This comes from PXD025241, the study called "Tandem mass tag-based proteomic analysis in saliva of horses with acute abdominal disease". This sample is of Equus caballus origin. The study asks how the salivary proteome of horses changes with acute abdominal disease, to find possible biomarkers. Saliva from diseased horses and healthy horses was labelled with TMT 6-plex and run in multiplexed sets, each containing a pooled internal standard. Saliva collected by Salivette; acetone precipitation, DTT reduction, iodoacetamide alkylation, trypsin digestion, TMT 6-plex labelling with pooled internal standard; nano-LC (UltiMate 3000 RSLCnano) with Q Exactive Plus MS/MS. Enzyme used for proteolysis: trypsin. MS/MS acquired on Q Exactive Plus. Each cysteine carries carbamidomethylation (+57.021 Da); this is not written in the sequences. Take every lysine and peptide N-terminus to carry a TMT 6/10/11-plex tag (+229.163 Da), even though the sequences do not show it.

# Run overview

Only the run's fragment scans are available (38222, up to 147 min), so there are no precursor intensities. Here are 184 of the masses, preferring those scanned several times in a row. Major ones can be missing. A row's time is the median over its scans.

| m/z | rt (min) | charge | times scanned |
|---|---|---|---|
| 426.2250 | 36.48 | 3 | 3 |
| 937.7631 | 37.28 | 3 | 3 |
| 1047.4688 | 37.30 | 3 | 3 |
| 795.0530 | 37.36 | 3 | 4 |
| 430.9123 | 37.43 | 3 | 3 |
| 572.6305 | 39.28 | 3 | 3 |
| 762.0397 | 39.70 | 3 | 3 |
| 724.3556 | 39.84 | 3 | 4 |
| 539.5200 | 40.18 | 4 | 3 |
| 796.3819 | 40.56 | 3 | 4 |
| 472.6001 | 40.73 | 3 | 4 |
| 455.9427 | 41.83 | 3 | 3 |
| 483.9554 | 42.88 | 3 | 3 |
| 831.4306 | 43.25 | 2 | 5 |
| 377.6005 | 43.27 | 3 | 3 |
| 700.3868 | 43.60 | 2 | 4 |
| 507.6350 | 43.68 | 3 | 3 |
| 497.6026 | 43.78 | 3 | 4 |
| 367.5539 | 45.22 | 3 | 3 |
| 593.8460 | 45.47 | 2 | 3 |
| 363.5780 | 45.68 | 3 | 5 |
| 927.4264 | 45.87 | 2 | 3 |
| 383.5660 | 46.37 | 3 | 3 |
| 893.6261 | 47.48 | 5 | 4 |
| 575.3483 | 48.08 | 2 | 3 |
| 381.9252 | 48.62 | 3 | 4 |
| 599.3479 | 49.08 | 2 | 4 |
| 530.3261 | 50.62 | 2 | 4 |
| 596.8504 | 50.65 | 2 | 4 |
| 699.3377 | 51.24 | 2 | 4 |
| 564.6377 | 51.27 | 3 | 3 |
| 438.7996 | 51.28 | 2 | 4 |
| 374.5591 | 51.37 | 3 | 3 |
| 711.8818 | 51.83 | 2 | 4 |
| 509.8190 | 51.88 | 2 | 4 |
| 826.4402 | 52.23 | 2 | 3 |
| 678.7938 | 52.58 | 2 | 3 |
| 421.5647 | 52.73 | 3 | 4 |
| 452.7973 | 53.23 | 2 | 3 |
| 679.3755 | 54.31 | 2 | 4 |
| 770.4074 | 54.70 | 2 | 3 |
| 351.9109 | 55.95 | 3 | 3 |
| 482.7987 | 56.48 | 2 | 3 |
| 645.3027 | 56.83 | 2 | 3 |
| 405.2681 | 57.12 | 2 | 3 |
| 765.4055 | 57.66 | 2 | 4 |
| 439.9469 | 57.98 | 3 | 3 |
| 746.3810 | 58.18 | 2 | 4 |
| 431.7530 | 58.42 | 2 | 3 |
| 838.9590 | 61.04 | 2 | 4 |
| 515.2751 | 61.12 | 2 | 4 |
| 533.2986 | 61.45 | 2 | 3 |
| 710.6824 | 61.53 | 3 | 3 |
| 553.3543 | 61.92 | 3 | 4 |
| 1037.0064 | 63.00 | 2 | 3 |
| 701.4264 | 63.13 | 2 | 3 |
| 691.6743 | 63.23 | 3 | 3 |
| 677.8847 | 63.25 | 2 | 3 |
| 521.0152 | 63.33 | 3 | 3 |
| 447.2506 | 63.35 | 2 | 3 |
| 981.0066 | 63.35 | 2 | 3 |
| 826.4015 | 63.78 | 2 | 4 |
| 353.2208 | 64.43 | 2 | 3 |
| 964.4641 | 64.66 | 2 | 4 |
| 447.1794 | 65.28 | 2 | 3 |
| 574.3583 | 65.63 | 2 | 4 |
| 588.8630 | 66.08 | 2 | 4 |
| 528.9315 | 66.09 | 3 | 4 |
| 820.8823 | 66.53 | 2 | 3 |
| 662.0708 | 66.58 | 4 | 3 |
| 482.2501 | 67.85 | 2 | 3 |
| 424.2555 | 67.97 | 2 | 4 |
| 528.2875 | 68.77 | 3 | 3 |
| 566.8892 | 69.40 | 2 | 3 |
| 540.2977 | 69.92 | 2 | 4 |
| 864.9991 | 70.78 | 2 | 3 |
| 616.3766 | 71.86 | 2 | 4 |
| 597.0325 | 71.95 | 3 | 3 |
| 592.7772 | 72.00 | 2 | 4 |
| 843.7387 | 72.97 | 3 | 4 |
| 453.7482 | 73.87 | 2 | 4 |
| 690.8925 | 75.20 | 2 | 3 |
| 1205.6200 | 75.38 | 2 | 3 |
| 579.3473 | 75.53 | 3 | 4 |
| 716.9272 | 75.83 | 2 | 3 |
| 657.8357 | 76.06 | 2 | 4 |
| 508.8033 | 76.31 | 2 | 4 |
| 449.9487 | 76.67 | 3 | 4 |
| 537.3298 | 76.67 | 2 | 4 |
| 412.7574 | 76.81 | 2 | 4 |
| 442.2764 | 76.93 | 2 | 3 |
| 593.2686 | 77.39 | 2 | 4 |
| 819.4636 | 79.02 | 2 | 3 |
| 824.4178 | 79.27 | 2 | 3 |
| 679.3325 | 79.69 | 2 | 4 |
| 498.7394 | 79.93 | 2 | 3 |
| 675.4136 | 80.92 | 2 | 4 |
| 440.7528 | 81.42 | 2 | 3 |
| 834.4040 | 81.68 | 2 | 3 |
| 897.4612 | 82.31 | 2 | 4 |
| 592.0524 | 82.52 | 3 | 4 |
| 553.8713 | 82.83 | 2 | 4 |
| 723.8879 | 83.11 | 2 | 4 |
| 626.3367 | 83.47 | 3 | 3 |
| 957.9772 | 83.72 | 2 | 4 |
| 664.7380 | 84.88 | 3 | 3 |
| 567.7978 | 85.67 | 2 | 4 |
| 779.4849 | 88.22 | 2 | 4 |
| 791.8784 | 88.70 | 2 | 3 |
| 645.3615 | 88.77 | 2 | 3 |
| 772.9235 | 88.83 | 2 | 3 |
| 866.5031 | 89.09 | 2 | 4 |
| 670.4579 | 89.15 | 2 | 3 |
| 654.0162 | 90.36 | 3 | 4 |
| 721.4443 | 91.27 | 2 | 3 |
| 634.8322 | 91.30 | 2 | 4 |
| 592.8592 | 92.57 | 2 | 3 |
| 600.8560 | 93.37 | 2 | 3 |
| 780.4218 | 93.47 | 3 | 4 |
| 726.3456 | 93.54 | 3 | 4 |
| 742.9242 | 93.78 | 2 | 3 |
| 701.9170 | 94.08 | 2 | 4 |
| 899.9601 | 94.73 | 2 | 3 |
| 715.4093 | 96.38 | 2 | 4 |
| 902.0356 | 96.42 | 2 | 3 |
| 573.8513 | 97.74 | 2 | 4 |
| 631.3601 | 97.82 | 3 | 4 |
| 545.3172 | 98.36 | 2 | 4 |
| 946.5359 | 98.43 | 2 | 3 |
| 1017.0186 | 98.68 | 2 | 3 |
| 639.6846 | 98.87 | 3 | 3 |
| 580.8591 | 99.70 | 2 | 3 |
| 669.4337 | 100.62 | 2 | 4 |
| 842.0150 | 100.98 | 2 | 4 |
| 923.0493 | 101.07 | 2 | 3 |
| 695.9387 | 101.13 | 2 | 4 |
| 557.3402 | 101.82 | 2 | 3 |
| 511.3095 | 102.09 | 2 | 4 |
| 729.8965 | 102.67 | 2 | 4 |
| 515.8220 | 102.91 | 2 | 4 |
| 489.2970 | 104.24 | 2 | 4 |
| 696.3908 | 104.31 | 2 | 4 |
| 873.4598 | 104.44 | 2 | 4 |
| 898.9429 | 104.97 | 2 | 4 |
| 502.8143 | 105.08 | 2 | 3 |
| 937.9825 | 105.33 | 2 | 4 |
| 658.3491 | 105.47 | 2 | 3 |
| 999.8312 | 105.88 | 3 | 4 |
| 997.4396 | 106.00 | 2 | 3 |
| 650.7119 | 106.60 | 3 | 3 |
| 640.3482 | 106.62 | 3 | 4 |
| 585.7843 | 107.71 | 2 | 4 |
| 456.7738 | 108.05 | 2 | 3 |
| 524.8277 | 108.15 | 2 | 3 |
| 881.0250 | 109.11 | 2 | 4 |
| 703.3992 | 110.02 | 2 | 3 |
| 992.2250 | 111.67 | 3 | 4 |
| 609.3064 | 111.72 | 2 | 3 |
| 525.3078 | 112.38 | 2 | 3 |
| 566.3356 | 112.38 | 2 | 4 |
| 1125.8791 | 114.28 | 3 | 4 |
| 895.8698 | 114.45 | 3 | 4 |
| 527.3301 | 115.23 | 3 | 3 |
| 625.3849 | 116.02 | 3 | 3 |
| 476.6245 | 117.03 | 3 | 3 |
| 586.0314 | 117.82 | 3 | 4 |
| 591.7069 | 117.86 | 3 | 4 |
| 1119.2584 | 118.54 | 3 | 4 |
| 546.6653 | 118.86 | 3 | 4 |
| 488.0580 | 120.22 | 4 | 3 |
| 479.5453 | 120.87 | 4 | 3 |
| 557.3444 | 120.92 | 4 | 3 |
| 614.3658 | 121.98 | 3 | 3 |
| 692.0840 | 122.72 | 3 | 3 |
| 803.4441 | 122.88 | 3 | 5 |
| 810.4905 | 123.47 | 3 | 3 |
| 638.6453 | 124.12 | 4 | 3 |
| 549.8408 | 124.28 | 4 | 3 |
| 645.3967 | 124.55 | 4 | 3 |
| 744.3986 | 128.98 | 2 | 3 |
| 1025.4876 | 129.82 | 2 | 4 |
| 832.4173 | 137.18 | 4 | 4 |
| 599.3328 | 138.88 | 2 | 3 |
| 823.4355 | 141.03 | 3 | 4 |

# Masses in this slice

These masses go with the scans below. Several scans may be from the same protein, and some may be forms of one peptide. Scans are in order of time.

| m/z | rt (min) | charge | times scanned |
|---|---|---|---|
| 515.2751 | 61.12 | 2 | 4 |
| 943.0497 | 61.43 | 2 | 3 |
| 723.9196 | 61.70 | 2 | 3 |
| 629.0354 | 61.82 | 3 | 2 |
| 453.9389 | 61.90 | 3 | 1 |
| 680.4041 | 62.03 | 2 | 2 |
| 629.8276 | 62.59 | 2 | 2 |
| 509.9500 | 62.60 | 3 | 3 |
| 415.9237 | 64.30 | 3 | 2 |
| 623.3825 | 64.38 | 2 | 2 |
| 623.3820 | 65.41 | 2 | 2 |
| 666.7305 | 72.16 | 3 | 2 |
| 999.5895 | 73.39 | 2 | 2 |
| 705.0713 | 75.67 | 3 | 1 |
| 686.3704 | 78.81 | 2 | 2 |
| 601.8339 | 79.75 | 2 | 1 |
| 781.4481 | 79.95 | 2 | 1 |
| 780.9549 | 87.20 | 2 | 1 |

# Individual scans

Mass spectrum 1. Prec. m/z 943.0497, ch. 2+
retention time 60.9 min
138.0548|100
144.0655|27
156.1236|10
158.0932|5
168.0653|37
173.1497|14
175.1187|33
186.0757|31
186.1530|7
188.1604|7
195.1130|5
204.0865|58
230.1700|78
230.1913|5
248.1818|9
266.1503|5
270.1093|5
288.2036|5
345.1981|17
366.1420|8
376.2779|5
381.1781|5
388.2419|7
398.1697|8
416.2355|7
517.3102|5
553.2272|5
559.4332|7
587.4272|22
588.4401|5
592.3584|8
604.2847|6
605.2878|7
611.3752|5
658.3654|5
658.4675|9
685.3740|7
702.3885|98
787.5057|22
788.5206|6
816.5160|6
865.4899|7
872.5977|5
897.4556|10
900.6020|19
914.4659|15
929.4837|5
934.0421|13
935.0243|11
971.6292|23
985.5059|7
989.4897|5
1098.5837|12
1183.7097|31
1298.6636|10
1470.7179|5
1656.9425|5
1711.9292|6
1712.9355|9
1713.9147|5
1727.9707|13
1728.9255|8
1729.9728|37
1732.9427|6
Annotation:
175.1187 y1
288.2036 y2
517.3102 y5
702.3885 y7
914.4659 y9
985.5059 y10
1098.5837 y11
1298.6636 y13
587.4272 b1
658.4675 b2
787.5057 b3
900.6020 b4
971.6292 b5
1183.7097 b7
592.3584 b7^2
158.0932 y1-NH3
559.4332 a1
872.5977 a4
934.0421 prec-H2O^2
270.1093 internal PDG
398.1697 internal PDGQ
230.1700 whole tag
Match: KAELAPDGQGATLR
Probability correct: 0.99
From: Parotid secretory protein (Q0PMN3)

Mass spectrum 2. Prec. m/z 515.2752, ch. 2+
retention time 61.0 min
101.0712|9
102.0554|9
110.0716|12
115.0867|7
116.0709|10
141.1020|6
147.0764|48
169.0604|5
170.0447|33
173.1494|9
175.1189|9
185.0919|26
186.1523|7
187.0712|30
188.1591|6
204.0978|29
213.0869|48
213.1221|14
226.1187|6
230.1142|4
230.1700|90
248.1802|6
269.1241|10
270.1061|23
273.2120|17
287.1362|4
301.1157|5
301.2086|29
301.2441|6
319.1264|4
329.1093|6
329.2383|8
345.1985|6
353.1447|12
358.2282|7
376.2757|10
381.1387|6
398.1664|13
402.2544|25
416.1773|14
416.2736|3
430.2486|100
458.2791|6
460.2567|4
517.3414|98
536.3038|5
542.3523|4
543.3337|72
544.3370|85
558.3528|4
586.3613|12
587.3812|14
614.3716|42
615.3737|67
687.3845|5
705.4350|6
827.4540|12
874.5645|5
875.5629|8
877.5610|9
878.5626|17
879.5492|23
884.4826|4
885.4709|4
Annotation:
147.0764 y1
204.0978 y2
319.1264 y3
416.1773 y4
301.2086 b1
430.2486 b2
543.3337 b3
614.3716 b4
187.0712 y2-NH3
301.1157 y3-H2O
398.1664 y4-H2O
273.2120 a1
402.2544 a2
270.1061 internal PDG
101.0712 Imm-Q
102.0554 Imm-E
230.1700 whole tag
Match: AELAPDGQ
Probability correct: 0.99
From: Parotid secretory protein (Q0PMN3)

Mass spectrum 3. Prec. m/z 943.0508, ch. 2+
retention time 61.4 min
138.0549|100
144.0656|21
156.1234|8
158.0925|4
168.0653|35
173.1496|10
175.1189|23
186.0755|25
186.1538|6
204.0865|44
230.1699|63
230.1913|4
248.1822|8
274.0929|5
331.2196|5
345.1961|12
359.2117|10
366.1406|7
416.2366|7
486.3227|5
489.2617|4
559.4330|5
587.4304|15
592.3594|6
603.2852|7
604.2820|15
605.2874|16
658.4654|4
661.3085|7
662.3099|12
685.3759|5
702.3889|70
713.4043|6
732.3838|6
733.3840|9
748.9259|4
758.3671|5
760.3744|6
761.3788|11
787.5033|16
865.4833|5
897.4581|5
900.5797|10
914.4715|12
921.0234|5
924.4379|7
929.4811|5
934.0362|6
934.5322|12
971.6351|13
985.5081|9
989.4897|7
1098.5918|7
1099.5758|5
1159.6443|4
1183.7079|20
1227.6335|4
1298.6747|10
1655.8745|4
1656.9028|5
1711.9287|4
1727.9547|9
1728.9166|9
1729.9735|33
Same precursor as scan 1. The peaks in common include that scan's b7, b7^2, y1, y7, y9, y10, y11 and y13.
Annotation:
175.1189 y1
702.3889 y7
914.4715 y9
985.5081 y10
1098.5918 y11
1227.6335 y12
1298.6747 y13
587.4304 b1
658.4654 b2
787.5033 b3
900.5797 b4
971.6351 b5
1183.7079 b7
592.3594 b7^2
713.4043 b10^2
748.9259 b11^2
158.0925 y1-NH3
559.4330 a1
934.0362 prec-H2O^2
934.5322 prec-NH3^2
230.1699 whole tag
Match: KAELAPDGQGATLR
Probability correct: 0.99
From: Parotid secretory protein (Q0PMN3)

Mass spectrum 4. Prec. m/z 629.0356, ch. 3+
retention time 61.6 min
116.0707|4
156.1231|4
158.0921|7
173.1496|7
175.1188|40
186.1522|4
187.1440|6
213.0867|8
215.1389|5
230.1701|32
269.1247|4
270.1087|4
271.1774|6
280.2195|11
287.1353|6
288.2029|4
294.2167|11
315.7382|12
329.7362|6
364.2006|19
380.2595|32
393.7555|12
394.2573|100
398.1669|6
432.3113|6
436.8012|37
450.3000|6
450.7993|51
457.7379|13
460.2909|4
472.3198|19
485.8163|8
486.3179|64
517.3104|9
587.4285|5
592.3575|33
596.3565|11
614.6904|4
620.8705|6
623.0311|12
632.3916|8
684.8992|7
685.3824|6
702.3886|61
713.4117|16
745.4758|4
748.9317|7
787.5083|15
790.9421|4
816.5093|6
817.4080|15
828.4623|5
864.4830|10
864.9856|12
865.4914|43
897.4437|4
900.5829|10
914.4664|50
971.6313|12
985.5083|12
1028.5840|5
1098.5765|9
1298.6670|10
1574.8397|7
Same neutral mass as scan 1, in a different charge state. The peaks in common include scan 1's y1, y2, y5, y7, y9, y10, y11 and y13.
Annotation:
175.1188 y1
288.2029 y2
460.2909 y4
517.3104 y5
702.3886 y7
817.4080 y8
914.4664 y9
457.7379 y9^2
985.5083 y10
1098.5765 y11
1298.6670 y13
587.4285 b1
294.2167 b1^2
329.7362 b2^2
787.5083 b3
394.2573 b3^2
900.5829 b4
450.7993 b4^2
971.6313 b5
486.3179 b5^2
592.3575 b7^2
620.8705 b8^2
684.8992 b9^2
713.4117 b10^2
748.9317 b11^2
158.0921 y1-NH3
271.1774 y2-NH3
897.4437 y9-NH3
790.9421 b12-NH3^2
623.0311 prec-H2O^3
187.1440 internal TL-CO
213.0867 internal PD
215.1389 internal TL
270.1087 internal PDG
398.1669 internal PDGQ
230.1701 whole tag
Match: KAELAPDGQGATLR
Probability correct: 0.99
From: Parotid secretory protein (Q0PMN3)

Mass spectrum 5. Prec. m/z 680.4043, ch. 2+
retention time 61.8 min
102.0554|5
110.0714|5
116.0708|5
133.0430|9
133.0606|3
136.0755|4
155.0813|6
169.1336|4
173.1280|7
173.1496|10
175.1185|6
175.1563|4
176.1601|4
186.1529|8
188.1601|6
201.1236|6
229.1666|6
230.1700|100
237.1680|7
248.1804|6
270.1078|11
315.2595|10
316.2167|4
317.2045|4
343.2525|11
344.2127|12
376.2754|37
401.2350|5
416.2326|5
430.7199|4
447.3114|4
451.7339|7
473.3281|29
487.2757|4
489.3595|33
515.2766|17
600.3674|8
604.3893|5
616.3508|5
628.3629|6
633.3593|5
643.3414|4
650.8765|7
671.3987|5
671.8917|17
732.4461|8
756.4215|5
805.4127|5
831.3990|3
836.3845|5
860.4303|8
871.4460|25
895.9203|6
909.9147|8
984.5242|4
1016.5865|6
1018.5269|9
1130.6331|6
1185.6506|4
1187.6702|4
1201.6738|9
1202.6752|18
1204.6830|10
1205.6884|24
Annotation:
376.2754 y1
489.3595 y2
604.3893 y3
732.4461 y4
1016.5865 y7
344.2127 b1
401.2350 b2
515.2766 b3
628.3629 b4
756.4215 b5
871.4460 b6
984.5242 b7
316.2167 a1
487.2757 a3
600.3674 a4
671.3987 prec-H2O^2
671.8917 prec-NH3^2
230.1700 whole tag
Match: NGNIQDLK
Probability correct: 0.99
From: Parotid secretory protein (Q0PMN3)

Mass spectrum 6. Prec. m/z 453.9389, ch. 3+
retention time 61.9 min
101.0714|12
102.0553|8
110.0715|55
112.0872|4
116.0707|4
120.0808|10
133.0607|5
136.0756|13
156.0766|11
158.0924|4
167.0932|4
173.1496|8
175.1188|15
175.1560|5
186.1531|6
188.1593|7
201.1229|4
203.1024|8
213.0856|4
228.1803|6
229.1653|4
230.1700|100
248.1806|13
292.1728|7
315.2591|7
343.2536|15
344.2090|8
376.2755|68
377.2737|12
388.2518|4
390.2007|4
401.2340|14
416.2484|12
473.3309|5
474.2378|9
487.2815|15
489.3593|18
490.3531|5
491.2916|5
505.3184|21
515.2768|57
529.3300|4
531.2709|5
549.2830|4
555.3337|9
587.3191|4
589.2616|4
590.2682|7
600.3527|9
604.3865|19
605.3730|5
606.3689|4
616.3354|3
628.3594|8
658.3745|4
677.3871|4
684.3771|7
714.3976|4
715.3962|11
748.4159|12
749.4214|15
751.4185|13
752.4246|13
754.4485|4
Same neutral mass as scan 5, at another charge and at about the same time. Recurring here: scan 5's b1, b2, b3, b4, y1, y2 and y3.
Annotation:
376.2755 y1
489.3593 y2
604.3865 y3
344.2090 b1
401.2340 b2
515.2768 b3
628.3594 b4
487.2815 a3
101.0714 Imm-Q
230.1700 whole tag
Match: NGNIQDLK
Probability correct: 0.99
From: Parotid secretory protein (Q0PMN3)

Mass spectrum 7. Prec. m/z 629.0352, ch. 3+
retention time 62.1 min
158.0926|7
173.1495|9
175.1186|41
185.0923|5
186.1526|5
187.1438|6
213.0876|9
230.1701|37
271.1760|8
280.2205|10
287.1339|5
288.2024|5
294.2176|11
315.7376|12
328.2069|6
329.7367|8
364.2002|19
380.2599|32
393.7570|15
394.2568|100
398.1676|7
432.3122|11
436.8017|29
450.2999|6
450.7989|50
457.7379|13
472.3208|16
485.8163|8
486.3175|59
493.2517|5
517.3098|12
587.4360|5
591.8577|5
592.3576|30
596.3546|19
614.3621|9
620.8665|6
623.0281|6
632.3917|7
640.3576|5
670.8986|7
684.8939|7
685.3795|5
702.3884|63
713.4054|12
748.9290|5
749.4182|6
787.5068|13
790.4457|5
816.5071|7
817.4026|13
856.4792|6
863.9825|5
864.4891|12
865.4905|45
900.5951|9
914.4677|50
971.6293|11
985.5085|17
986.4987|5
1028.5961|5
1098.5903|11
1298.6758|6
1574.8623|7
The same neutral mass as scan 1, at another charge. Shared peaks include scan 1's y1, y2, y5, y7, y9, y10, y11 and y13.
Annotation:
175.1186 y1
288.2024 y2
517.3098 y5
702.3884 y7
914.4677 y9
457.7379 y9^2
985.5085 y10
493.2517 y10^2
1098.5903 y11
1298.6758 y13
294.2176 b1^2
329.7367 b2^2
787.5068 b3
394.2568 b3^2
900.5951 b4
450.7989 b4^2
971.6293 b5
486.3175 b5^2
592.3576 b7^2
620.8665 b8^2
684.8939 b9^2
713.4054 b10^2
748.9290 b11^2
158.0926 y1-NH3
271.1760 y2-NH3
790.4457 b12-H2O^2
623.0281 prec-H2O^3
185.0923 internal PD-CO
213.0876 internal PD
398.1676 internal PDGQ
230.1701 whole tag
Match: KAELAPDGQGATLR
Probability correct: 0.99
From: Parotid secretory protein (Q0PMN3)

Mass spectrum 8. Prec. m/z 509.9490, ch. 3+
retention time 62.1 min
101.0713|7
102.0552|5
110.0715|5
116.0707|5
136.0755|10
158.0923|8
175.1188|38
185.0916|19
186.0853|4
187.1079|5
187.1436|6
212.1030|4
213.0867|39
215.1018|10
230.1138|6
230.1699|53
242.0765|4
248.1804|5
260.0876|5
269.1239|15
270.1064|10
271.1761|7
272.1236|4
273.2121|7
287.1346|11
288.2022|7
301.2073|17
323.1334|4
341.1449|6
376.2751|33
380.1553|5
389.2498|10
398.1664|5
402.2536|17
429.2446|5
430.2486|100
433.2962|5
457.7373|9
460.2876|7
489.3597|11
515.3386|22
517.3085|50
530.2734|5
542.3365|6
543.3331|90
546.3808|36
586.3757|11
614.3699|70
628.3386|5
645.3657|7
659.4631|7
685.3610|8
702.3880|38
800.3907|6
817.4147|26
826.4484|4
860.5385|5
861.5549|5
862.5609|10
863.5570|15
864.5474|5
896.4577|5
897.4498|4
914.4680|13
Relative to scan 7, the neutral mass is about 357.26 Da lighter. Recurring here: scan 7's y1, y2, y5, y7, y9 and y9^2. Moved by the same mass: that scan's b3 to 430.2486 (b2 here), b4 to 543.3331 (b3 here), b5 to 614.3699 (b4 here).
Annotation:
175.1188 y1
288.2022 y2
389.2498 y3
460.2876 y4
517.3085 y5
645.3657 y6
702.3880 y7
817.4147 y8
914.4680 y9
457.7373 y9^2
301.2073 b1
430.2486 b2
543.3331 b3
614.3699 b4
826.4484 b6
158.0923 y1-NH3
271.1761 y2-NH3
628.3386 y6-NH3
685.3610 y7-NH3
800.3907 y8-NH3
896.4577 y9-H2O
273.2121 a1
402.2536 a2
515.3386 a3
586.3757 a4
185.0916 internal PD-CO
186.0853 internal GQ
212.1030 internal GAT-H2O
213.0867 internal PD
230.1138 internal GAT
270.1064 internal PDG
341.1449 internal APDG
398.1664 internal PDGQ
101.0713 Imm-Q
102.0552 Imm-E
230.1699 whole tag
Match: AELAPDGQGATLR
Probability correct: 0.99
From: Parotid secretory protein (Q0PMN3)

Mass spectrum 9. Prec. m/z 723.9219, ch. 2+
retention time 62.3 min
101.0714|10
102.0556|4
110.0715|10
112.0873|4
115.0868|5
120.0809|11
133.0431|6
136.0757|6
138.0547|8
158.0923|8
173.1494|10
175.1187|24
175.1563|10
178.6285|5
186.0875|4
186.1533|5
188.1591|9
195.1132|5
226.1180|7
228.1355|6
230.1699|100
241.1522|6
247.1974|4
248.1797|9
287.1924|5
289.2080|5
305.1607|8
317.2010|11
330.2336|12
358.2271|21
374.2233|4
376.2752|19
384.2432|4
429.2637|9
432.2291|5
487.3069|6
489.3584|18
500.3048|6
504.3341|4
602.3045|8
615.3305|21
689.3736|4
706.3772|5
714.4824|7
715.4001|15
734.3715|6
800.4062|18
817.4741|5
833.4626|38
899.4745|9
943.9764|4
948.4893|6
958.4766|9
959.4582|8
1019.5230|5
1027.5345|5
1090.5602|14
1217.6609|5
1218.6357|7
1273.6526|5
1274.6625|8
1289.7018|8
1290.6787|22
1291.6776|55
Against scan 6, this peptide measures about 87.03 Da heavier. Shared peaks include scan 6's y1 and y2. Moved by the same mass: scan 6's b3 to 602.3045 (b4 here).
Annotation:
376.2752 y1
489.3584 y2
317.2010 b1
602.3045 b4
958.4766 b7
289.2080 a1
101.0714 Imm-Q
230.1699 whole tag
Match: SNGNIQDLK
Probability correct: 0.80
From: Parotid secretory protein (Q0PMN3), if the peptide is right

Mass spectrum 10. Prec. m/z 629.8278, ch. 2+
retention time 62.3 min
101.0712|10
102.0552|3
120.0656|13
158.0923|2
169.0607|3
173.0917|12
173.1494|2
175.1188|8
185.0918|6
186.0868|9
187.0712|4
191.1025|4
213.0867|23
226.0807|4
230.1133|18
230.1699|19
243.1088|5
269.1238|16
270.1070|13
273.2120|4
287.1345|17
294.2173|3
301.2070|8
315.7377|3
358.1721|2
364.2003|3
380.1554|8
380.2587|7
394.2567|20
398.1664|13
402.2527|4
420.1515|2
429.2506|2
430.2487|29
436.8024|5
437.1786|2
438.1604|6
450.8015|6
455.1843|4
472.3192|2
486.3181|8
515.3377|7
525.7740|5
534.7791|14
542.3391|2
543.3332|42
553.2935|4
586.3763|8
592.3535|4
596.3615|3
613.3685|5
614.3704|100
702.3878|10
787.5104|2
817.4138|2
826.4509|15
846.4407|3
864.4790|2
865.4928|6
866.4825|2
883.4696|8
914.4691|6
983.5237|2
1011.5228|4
Against scan 2, this peptide measures about 229.11 Da heavier. Shared peaks include that scan's b1, b2, b3 and b4.
Annotation:
120.0656 y1
191.1025 y2
301.2070 b1
430.2487 b2
543.3332 b3
614.3704 b4
826.4509 b6
883.4696 b7
1011.5228 b8
102.0552 y1-H2O
173.0917 y2-H2O
230.1133 y3-H2O
358.1721 y4-H2O
596.3615 b4-H2O
273.2120 a1
402.2527 a2
515.3377 a3
586.3763 a4
158.0923 internal GQ-CO
185.0918 internal PD-CO
186.0868 internal GQ
213.0867 internal PD
243.1088 internal GQG
270.1070 internal PDG
398.1664 internal PDGQ
455.1843 internal PDGQG
101.0712 Imm-Q
230.1699 whole tag
Match: AELAPDGQGAT
Probability correct: 0.99
From: Parotid secretory protein (Q0PMN3)

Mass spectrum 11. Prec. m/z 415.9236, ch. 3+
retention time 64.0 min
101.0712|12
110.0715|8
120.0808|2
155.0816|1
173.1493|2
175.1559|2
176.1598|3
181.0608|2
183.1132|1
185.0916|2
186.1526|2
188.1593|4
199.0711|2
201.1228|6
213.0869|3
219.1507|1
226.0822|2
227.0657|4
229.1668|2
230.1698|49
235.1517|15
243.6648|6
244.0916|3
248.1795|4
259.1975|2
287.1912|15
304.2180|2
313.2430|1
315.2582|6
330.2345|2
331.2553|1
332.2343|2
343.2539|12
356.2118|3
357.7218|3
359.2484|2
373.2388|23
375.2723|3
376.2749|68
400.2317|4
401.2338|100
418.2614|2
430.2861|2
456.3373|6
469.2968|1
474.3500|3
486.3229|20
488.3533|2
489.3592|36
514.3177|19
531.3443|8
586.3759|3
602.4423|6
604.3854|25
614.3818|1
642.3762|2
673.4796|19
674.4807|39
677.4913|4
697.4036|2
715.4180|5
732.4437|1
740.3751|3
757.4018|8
Against scan 5, the neutral mass is about 114.05 Da lighter. Shared peaks include that scan's y1, y2, y3 and y4. Shifted by that mass: that scan's b2 to 287.1912 (b1 here), b3 to 401.2338 (b2 here), b4 to 514.3177 (b3 here), b5 to 642.3762 (b4 here), b6 to 757.4018 (b5 here).
Annotation:
376.2749 y1
489.3592 y2
604.3854 y3
732.4437 y4
287.1912 b1
401.2338 b2
514.3177 b3
642.3762 b4
757.4018 b5
359.2484 y1-NH3
586.3759 y3-H2O
715.4180 y4-NH3
357.7218 y4-H2O^2
740.3751 b5-NH3
259.1975 a1
373.2388 a2
486.3229 a3
614.3818 a4
244.0916 internal QD
101.0712 Imm-Q
230.1698 whole tag
Match: GNIQDLK
Probability correct: 0.99
From: Parotid secretory protein (Q0PMN3)

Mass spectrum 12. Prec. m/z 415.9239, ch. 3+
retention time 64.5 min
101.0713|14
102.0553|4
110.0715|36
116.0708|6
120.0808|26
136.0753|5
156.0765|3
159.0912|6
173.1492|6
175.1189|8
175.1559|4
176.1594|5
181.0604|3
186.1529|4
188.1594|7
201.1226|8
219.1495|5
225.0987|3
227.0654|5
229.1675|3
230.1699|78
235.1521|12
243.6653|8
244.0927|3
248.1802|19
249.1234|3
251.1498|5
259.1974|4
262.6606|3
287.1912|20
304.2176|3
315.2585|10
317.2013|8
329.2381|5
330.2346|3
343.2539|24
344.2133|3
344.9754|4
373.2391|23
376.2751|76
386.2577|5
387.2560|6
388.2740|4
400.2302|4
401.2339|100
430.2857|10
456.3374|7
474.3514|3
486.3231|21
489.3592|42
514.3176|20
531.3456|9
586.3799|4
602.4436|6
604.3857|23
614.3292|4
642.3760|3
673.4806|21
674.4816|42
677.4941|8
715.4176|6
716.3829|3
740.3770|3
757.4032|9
The same precursor as scan 11. Recurring here: scan 11's b1, b2, b3, b4, b5, y1, y2 and y3.
Annotation:
376.2751 y1
489.3592 y2
604.3857 y3
287.1912 b1
401.2339 b2
514.3176 b3
642.3760 b4
757.4032 b5
586.3799 y3-H2O
715.4176 y4-NH3
740.3770 b5-NH3
259.1974 a1
373.2391 a2
486.3231 a3
244.0927 internal QD
101.0713 Imm-Q
230.1699 whole tag
Match: GNIQDLK
Probability correct: 0.99
From: Parotid secretory protein (Q0PMN3)

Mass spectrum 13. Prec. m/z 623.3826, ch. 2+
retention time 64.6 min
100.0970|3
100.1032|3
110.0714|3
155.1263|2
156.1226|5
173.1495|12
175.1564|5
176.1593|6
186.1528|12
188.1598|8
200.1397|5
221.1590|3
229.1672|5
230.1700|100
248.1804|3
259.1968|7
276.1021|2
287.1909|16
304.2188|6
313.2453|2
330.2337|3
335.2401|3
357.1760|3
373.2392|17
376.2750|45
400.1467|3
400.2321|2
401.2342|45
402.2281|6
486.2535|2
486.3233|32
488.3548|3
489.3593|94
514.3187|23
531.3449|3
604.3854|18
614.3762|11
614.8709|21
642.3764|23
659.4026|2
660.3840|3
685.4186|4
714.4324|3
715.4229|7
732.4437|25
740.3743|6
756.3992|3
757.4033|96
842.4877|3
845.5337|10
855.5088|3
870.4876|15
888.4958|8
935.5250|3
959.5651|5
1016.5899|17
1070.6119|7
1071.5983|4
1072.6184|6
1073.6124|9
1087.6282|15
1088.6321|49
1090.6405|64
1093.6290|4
Same neutral mass as scan 12, at another charge and at about the same time. Shared peaks include scan 12's b1, b2, b3, b4, b5, y1, y2 and y3.
Annotation:
376.2750 y1
489.3593 y2
604.3854 y3
732.4437 y4
845.5337 y5
959.5651 y6
287.1909 b1
401.2342 b2
514.3187 b3
642.3764 b4
757.4033 b5
870.4876 b6
714.4324 y4-H2O
715.4229 y4-NH3
740.3743 b5-NH3
259.1968 a1
373.2392 a2
486.3233 a3
842.4877 a6
614.3762 prec-H2O^2
614.8709 prec-NH3^2
357.1760 internal IQD
230.1700 whole tag
Match: GNIQDLK
Probability correct: 0.99
From: Parotid secretory protein (Q0PMN3)

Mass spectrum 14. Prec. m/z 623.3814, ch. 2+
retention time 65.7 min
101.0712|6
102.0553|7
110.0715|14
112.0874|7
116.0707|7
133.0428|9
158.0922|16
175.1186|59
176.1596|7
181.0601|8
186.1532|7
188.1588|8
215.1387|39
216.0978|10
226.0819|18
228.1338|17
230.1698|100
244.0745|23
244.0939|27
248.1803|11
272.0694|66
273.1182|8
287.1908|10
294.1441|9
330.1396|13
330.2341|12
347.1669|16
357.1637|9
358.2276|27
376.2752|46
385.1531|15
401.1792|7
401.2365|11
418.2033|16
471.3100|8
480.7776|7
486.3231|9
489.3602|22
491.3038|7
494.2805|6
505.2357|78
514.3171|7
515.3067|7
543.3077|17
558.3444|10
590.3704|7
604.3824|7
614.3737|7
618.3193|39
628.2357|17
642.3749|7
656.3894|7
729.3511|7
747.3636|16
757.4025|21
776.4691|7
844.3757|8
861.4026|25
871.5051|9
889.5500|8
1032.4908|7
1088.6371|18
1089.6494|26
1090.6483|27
Same neutral mass as scan 11, in a different charge state, but 2 min later. Recurring here: that scan's b1, b2, b3, b4, b5, y1, y2 and y3.
Annotation:
376.2752 y1
489.3602 y2
604.3824 y3
287.1908 b1
401.2365 b2
514.3171 b3
642.3749 b4
757.4025 b5
486.3231 a3
614.3737 prec-H2O^2
101.0712 Imm-Q
230.1698 whole tag
Match: GNIQDLK
Probability correct: 0.80
From: Parotid secretory protein (Q0PMN3), if the peptide is right

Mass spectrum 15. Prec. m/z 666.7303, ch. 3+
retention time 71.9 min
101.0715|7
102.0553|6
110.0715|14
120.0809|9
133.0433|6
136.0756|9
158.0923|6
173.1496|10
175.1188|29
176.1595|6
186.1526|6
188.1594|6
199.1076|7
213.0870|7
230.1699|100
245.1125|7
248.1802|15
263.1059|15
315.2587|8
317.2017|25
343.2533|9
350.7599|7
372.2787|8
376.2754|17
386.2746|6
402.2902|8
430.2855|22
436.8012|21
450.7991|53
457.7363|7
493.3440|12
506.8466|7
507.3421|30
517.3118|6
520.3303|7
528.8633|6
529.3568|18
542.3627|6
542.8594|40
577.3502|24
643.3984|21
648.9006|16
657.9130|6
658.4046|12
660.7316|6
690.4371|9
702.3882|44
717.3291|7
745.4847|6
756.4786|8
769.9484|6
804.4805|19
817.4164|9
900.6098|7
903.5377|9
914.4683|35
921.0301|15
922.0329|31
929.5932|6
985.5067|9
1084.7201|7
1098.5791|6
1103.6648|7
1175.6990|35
Against scan 3, the neutral mass is about 113.08 Da heavier. Recurring here: scan 3's y1, y7, y9, y10 and y11. Shifted by that mass, divided by the ion's charge: that scan's b5 to 1084.7201 (b6 here), b7^2 to 648.9006 (b8^2 here), b10^2 to 769.9484 (b11^2 here).
Annotation:
175.1188 y1
517.3118 y5
702.3882 y7
817.4164 y8
914.4683 y9
457.7363 y9^2
985.5067 y10
1098.5791 y11
343.2533 b1
350.7599 b2^2
386.2746 b3^2
450.7991 b4^2
507.3421 b5^2
1084.7201 b6
542.8594 b6^2
648.9006 b8^2
769.9484 b11^2
158.0923 y1-NH3
903.5377 b14-H2O^2
315.2587 a1
660.7316 prec-H2O^3
101.0715 Imm-Q
102.0553 Imm-E
230.1699 whole tag
Match: LKAELAPDGQGATLR
Probability correct: 0.99
From: Parotid secretory protein (Q0PMN3)

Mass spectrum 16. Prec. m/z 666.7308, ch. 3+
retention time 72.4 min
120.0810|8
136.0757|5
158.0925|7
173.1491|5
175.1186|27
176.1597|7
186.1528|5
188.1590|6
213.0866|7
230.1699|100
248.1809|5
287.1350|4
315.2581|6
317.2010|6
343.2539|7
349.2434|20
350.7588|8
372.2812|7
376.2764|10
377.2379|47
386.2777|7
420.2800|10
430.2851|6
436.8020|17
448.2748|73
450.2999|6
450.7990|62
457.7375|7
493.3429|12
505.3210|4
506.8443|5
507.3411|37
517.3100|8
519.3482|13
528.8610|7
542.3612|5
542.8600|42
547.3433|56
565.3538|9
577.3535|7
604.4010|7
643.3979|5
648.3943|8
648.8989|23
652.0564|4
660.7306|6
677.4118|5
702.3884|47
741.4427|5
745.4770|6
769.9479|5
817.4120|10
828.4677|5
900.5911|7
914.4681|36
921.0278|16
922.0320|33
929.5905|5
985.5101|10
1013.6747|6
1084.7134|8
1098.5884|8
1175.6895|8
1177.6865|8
The same precursor as scan 15. The peaks in common include scan 15's y1, y5, y7, y8, y9, y9^2, y10 and y11.
Annotation:
175.1186 y1
517.3100 y5
702.3884 y7
817.4120 y8
914.4681 y9
457.7375 y9^2
985.5101 y10
1098.5884 y11
828.4677 y14^2
343.2539 b1
350.7588 b2^2
386.2777 b3^2
900.5911 b4
450.7990 b4^2
1013.6747 b5
507.3411 b5^2
1084.7134 b6
542.8600 b6^2
648.8989 b8^2
677.4118 b9^2
741.4427 b10^2
769.9479 b11^2
158.0925 y1-NH3
315.2581 a1
660.7306 prec-H2O^3
213.0866 internal PD
230.1699 whole tag
Match: LKAELAPDGQGATLR
Probability correct: 0.99
From: Parotid secretory protein (Q0PMN3)

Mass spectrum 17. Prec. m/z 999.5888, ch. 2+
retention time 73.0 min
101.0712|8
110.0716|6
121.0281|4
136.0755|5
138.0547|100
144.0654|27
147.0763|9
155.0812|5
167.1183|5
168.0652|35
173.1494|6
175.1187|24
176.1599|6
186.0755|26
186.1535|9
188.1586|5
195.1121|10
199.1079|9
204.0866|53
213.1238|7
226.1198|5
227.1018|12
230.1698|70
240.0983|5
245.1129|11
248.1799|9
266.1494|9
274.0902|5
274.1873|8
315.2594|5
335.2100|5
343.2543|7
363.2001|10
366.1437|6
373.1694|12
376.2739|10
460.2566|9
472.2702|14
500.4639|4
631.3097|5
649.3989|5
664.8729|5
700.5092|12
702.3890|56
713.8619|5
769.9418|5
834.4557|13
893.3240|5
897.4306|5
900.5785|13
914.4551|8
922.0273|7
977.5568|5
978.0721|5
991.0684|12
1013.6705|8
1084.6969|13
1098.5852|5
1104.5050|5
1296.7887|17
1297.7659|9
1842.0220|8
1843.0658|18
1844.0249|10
Same neutral mass as scan 15, in a different charge state. The peaks in common include that scan's b1, b6, b11^2, y1, y7, y9 and y11.
Annotation:
175.1187 y1
702.3890 y7
914.4551 y9
1098.5852 y11
343.2543 b1
700.5092 b2
900.5785 b4
1013.6705 b5
1084.6969 b6
1296.7887 b8
769.9418 b11^2
897.4306 y9-NH3
315.2594 a1
991.0684 prec-NH3^2
101.0712 Imm-Q
230.1698 whole tag
Match: LKAELAPDGQGATLR
Probability correct: 0.99
From: Parotid secretory protein (Q0PMN3)

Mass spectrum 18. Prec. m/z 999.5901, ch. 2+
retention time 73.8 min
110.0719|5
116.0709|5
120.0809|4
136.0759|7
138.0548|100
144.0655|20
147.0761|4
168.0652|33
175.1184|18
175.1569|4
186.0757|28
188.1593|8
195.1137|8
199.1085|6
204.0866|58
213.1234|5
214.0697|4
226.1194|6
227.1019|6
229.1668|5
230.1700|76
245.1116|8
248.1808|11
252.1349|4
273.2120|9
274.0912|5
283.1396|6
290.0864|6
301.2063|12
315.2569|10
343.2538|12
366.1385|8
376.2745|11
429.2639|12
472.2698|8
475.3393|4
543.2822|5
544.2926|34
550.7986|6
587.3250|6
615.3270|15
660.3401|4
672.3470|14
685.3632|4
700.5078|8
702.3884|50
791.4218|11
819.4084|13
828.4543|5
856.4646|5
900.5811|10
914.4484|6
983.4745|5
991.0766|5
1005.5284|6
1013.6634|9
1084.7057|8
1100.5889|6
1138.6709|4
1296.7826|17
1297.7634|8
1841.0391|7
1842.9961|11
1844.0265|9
Same precursor as scan 17. Recurring here: scan 17's b2, b4, b5, b6, b8, y1, y7 and y9.
Annotation:
175.1184 y1
702.3884 y7
914.4484 y9
828.4543 y14^2
343.2538 b1
700.5078 b2
900.5811 b4
1013.6634 b5
1084.7057 b6
1296.7826 b8
685.3632 y7-NH3
315.2569 a1
991.0766 prec-NH3^2
230.1700 whole tag
Match: LKAELAPDGQGATLR
Probability correct: 0.99
From: Parotid secretory protein (Q0PMN3)

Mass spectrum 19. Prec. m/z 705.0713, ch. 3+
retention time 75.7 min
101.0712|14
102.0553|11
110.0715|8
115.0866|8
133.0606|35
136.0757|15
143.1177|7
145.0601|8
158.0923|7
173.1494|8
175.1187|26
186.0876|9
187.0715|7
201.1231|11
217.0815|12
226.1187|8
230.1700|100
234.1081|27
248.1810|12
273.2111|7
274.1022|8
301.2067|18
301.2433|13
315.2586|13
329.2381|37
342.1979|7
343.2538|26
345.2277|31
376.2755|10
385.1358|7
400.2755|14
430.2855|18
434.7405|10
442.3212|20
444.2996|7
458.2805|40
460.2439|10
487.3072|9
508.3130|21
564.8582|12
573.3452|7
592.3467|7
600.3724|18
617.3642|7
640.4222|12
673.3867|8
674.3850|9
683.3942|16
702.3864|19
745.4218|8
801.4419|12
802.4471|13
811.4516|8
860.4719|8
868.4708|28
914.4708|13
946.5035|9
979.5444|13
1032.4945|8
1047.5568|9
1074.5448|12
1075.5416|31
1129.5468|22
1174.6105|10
Relative to scan 16, the neutral mass is about 115.02 Da heavier. The peaks in common include scan 16's y1, y7 and y9. Moved by the same mass, divided by the ion's charge: scan 16's b1 to 458.2805 (b2 here), b4^2 to 508.3130 (b5^2 here), b5^2 to 564.8582 (b6^2 here), b6^2 to 600.3724 (b7^2 here).
Annotation:
175.1187 y1
702.3864 y7
914.4708 y9
458.2805 b2
508.3130 b5^2
564.8582 b6^2
600.3724 b7^2
158.0923 y1-NH3
430.2855 a2
101.0712 Imm-Q
102.0553 Imm-E
230.1700 whole tag
Match: DLKAELAPDGQGATLR
Probability correct: 0.70
From: Parotid secretory protein (Q0PMN3), if the peptide is right

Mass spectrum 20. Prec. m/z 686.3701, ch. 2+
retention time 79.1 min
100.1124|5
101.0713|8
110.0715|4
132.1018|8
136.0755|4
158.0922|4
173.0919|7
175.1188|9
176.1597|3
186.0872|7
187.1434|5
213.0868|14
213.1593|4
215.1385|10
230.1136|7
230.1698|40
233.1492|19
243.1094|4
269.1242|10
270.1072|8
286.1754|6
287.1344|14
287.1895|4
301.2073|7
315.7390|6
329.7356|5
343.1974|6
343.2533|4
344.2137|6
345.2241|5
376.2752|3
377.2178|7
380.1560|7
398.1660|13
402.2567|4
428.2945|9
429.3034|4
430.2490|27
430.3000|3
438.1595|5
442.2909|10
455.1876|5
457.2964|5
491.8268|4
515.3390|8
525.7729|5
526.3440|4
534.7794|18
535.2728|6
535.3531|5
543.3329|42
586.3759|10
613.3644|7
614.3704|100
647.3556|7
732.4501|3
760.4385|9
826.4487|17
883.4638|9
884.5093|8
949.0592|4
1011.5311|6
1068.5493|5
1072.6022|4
Relative to scan 10, the neutral mass is about 113.08 Da heavier. Shared peaks include that scan's b1, b2, b3, b4, b6, b7 and b8. Shifted by that mass: that scan's y1 to 233.1492 (y2 here).
Annotation:
132.1018 y1
233.1492 y2
301.2073 b1
430.2490 b2
543.3329 b3
614.3704 b4
826.4487 b6
883.4638 b7
1011.5311 b8
1068.5493 b9
215.1385 y2-H2O
286.1754 y3-H2O
343.1974 y4-H2O
402.2567 a2
515.3390 a3
586.3759 a4
158.0922 internal GQ-CO
173.0919 internal AT
186.0872 internal GQ
213.0868 internal PD
230.1136 internal GAT
243.1094 internal GQG
270.1072 internal PDG
398.1660 internal PDGQ
455.1876 internal PDGQG
101.0713 Imm-Q
230.1698 whole tag
Match: AELAPDGQGATL
Probability correct: 0.99
From: Parotid secretory protein (Q0PMN3)

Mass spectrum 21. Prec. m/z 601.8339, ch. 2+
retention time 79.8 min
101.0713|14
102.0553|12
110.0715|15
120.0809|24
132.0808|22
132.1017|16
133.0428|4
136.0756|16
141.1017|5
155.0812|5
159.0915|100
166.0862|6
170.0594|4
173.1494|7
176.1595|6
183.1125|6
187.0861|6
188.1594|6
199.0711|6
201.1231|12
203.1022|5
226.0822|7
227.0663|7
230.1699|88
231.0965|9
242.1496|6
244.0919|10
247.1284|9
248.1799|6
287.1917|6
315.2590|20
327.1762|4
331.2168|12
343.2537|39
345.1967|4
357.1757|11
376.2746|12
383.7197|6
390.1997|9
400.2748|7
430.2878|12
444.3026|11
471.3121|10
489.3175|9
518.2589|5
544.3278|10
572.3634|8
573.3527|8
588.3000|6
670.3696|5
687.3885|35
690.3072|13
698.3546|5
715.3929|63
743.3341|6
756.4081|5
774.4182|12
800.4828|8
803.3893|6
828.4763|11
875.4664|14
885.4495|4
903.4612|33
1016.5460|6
Annotation:
132.1017 y1
247.1284 y2
343.2537 b1
430.2878 b2
544.3278 b3
715.3929 b5
828.4763 b6
357.1757 y3-H2O
315.2590 a1
800.4828 a6
101.0713 Imm-Q
230.1699 whole tag
Match: ISNGNIQDL
Probability correct: 0.99
From: Parotid secretory protein (Q0PMN3)

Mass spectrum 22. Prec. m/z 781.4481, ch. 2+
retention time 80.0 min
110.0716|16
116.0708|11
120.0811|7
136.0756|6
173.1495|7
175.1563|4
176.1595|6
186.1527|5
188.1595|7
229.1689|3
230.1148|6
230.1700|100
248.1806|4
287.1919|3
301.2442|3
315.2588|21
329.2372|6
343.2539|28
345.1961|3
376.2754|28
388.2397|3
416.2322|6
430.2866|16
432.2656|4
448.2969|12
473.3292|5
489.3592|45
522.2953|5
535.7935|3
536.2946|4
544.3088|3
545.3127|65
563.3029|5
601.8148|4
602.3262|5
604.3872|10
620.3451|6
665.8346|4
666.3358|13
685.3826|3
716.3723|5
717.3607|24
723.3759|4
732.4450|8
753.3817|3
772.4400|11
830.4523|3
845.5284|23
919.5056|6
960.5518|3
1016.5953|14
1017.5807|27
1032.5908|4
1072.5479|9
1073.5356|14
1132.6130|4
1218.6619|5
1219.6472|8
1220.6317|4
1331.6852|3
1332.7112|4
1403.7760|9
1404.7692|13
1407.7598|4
Against scan 6, the neutral mass is about 202.09 Da heavier. Recurring here: scan 6's y1, y2 and y3. Shifted by that mass: that scan's b3 to 717.3607 (b5 here), b4 to 830.4523 (b6 here).
Annotation:
376.2754 y1
489.3592 y2
604.3872 y3
732.4450 y4
845.5284 y5
960.5518 y6
1017.5807 y7
1132.6130 y8
1219.6472 y9
343.2539 b1
430.2866 b2
545.3127 b3
717.3607 b5
830.4523 b6
1073.5356 b8
601.8148 y9-NH3^2
315.2588 a1
772.4400 prec-H2O^2
230.1700 whole tag
Match: ISN(+0.98)GN(+0.98)IQDLK
Probability correct: 0.99
From: Parotid secretory protein (Q0PMN3)

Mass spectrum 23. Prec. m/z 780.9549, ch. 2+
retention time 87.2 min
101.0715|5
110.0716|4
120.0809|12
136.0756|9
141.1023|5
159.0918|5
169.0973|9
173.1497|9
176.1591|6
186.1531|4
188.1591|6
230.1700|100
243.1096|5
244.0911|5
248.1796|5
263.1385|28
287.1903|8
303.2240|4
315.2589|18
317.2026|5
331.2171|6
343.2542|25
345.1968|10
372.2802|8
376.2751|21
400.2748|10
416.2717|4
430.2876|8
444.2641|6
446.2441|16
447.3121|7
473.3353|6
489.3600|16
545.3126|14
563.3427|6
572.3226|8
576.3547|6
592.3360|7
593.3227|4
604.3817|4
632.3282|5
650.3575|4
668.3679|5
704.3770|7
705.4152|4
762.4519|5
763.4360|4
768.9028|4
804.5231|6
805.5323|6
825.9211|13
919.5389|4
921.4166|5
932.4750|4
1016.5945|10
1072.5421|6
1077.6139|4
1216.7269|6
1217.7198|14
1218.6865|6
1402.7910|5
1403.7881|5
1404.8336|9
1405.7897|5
Against scan 22, this peptide measures about 0.99 Da lighter. Shared peaks include that scan's b1, b2, b3, y1, y2 and y3. Moved by the same mass: scan 22's b8 to 1072.5421, y7 to 1016.5945.
Annotation:
376.2751 y1
489.3600 y2
604.3817 y3
1016.5945 y7
343.2542 b1
430.2876 b2
545.3126 b3
1072.5421 b8
315.2589 a1
101.0715 Imm-Q
230.1700 whole tag
Match: ISN(+0.98)GNIQDLK
Probability correct: 0.99
From: Parotid secretory protein (Q0PMN3)

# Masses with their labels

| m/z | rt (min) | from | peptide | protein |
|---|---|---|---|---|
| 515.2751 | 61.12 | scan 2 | AELAPDGQ | Parotid secretory protein (Q0PMN3) |
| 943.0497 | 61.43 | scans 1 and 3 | KAELAPDGQGATLR | Parotid secretory protein (Q0PMN3) |
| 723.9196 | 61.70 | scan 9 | SNGNIQDLK (uncertain) | Parotid secretory protein (Q0PMN3), if the peptide is right |
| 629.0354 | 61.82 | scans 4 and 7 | KAELAPDGQGATLR | Parotid secretory protein (Q0PMN3) |
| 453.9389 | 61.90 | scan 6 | NGNIQDLK | Parotid secretory protein (Q0PMN3) |
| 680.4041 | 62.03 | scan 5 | NGNIQDLK | Parotid secretory protein (Q0PMN3) |
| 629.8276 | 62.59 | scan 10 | AELAPDGQGAT | Parotid secretory protein (Q0PMN3) |
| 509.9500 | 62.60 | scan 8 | AELAPDGQGATLR | Parotid secretory protein (Q0PMN3) |
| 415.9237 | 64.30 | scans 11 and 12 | GNIQDLK | Parotid secretory protein (Q0PMN3) |
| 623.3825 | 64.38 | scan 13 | GNIQDLK | Parotid secretory protein (Q0PMN3) |
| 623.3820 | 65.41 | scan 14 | GNIQDLK (uncertain) | Parotid secretory protein (Q0PMN3), if the peptide is right |
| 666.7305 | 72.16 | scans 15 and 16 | LKAELAPDGQGATLR | Parotid secretory protein (Q0PMN3) |
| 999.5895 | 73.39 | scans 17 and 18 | LKAELAPDGQGATLR | Parotid secretory protein (Q0PMN3) |
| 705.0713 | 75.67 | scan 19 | DLKAELAPDGQGATLR (uncertain) | Parotid secretory protein (Q0PMN3), if the peptide is right |
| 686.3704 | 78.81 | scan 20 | AELAPDGQGATL | Parotid secretory protein (Q0PMN3) |
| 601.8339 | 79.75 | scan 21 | ISNGNIQDL | Parotid secretory protein (Q0PMN3) |
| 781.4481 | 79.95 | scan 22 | ISN(+0.98)GN(+0.98)IQDLK | Parotid secretory protein (Q0PMN3) |
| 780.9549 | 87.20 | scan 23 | ISN(+0.98)GNIQDLK | Parotid secretory protein (Q0PMN3) |

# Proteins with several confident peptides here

- Scans 1, 2, 3, 4, 5, 6, 7, 8, 10, 11, 12, 13, 15, 16, 17, 18, 20, 21, 22 and 23: 10 peptides of Parotid secretory protein (Q0PMN3). These scans cover residues 104-126 of its 249 residues. Scans 9, 14 and 19 may belong here too.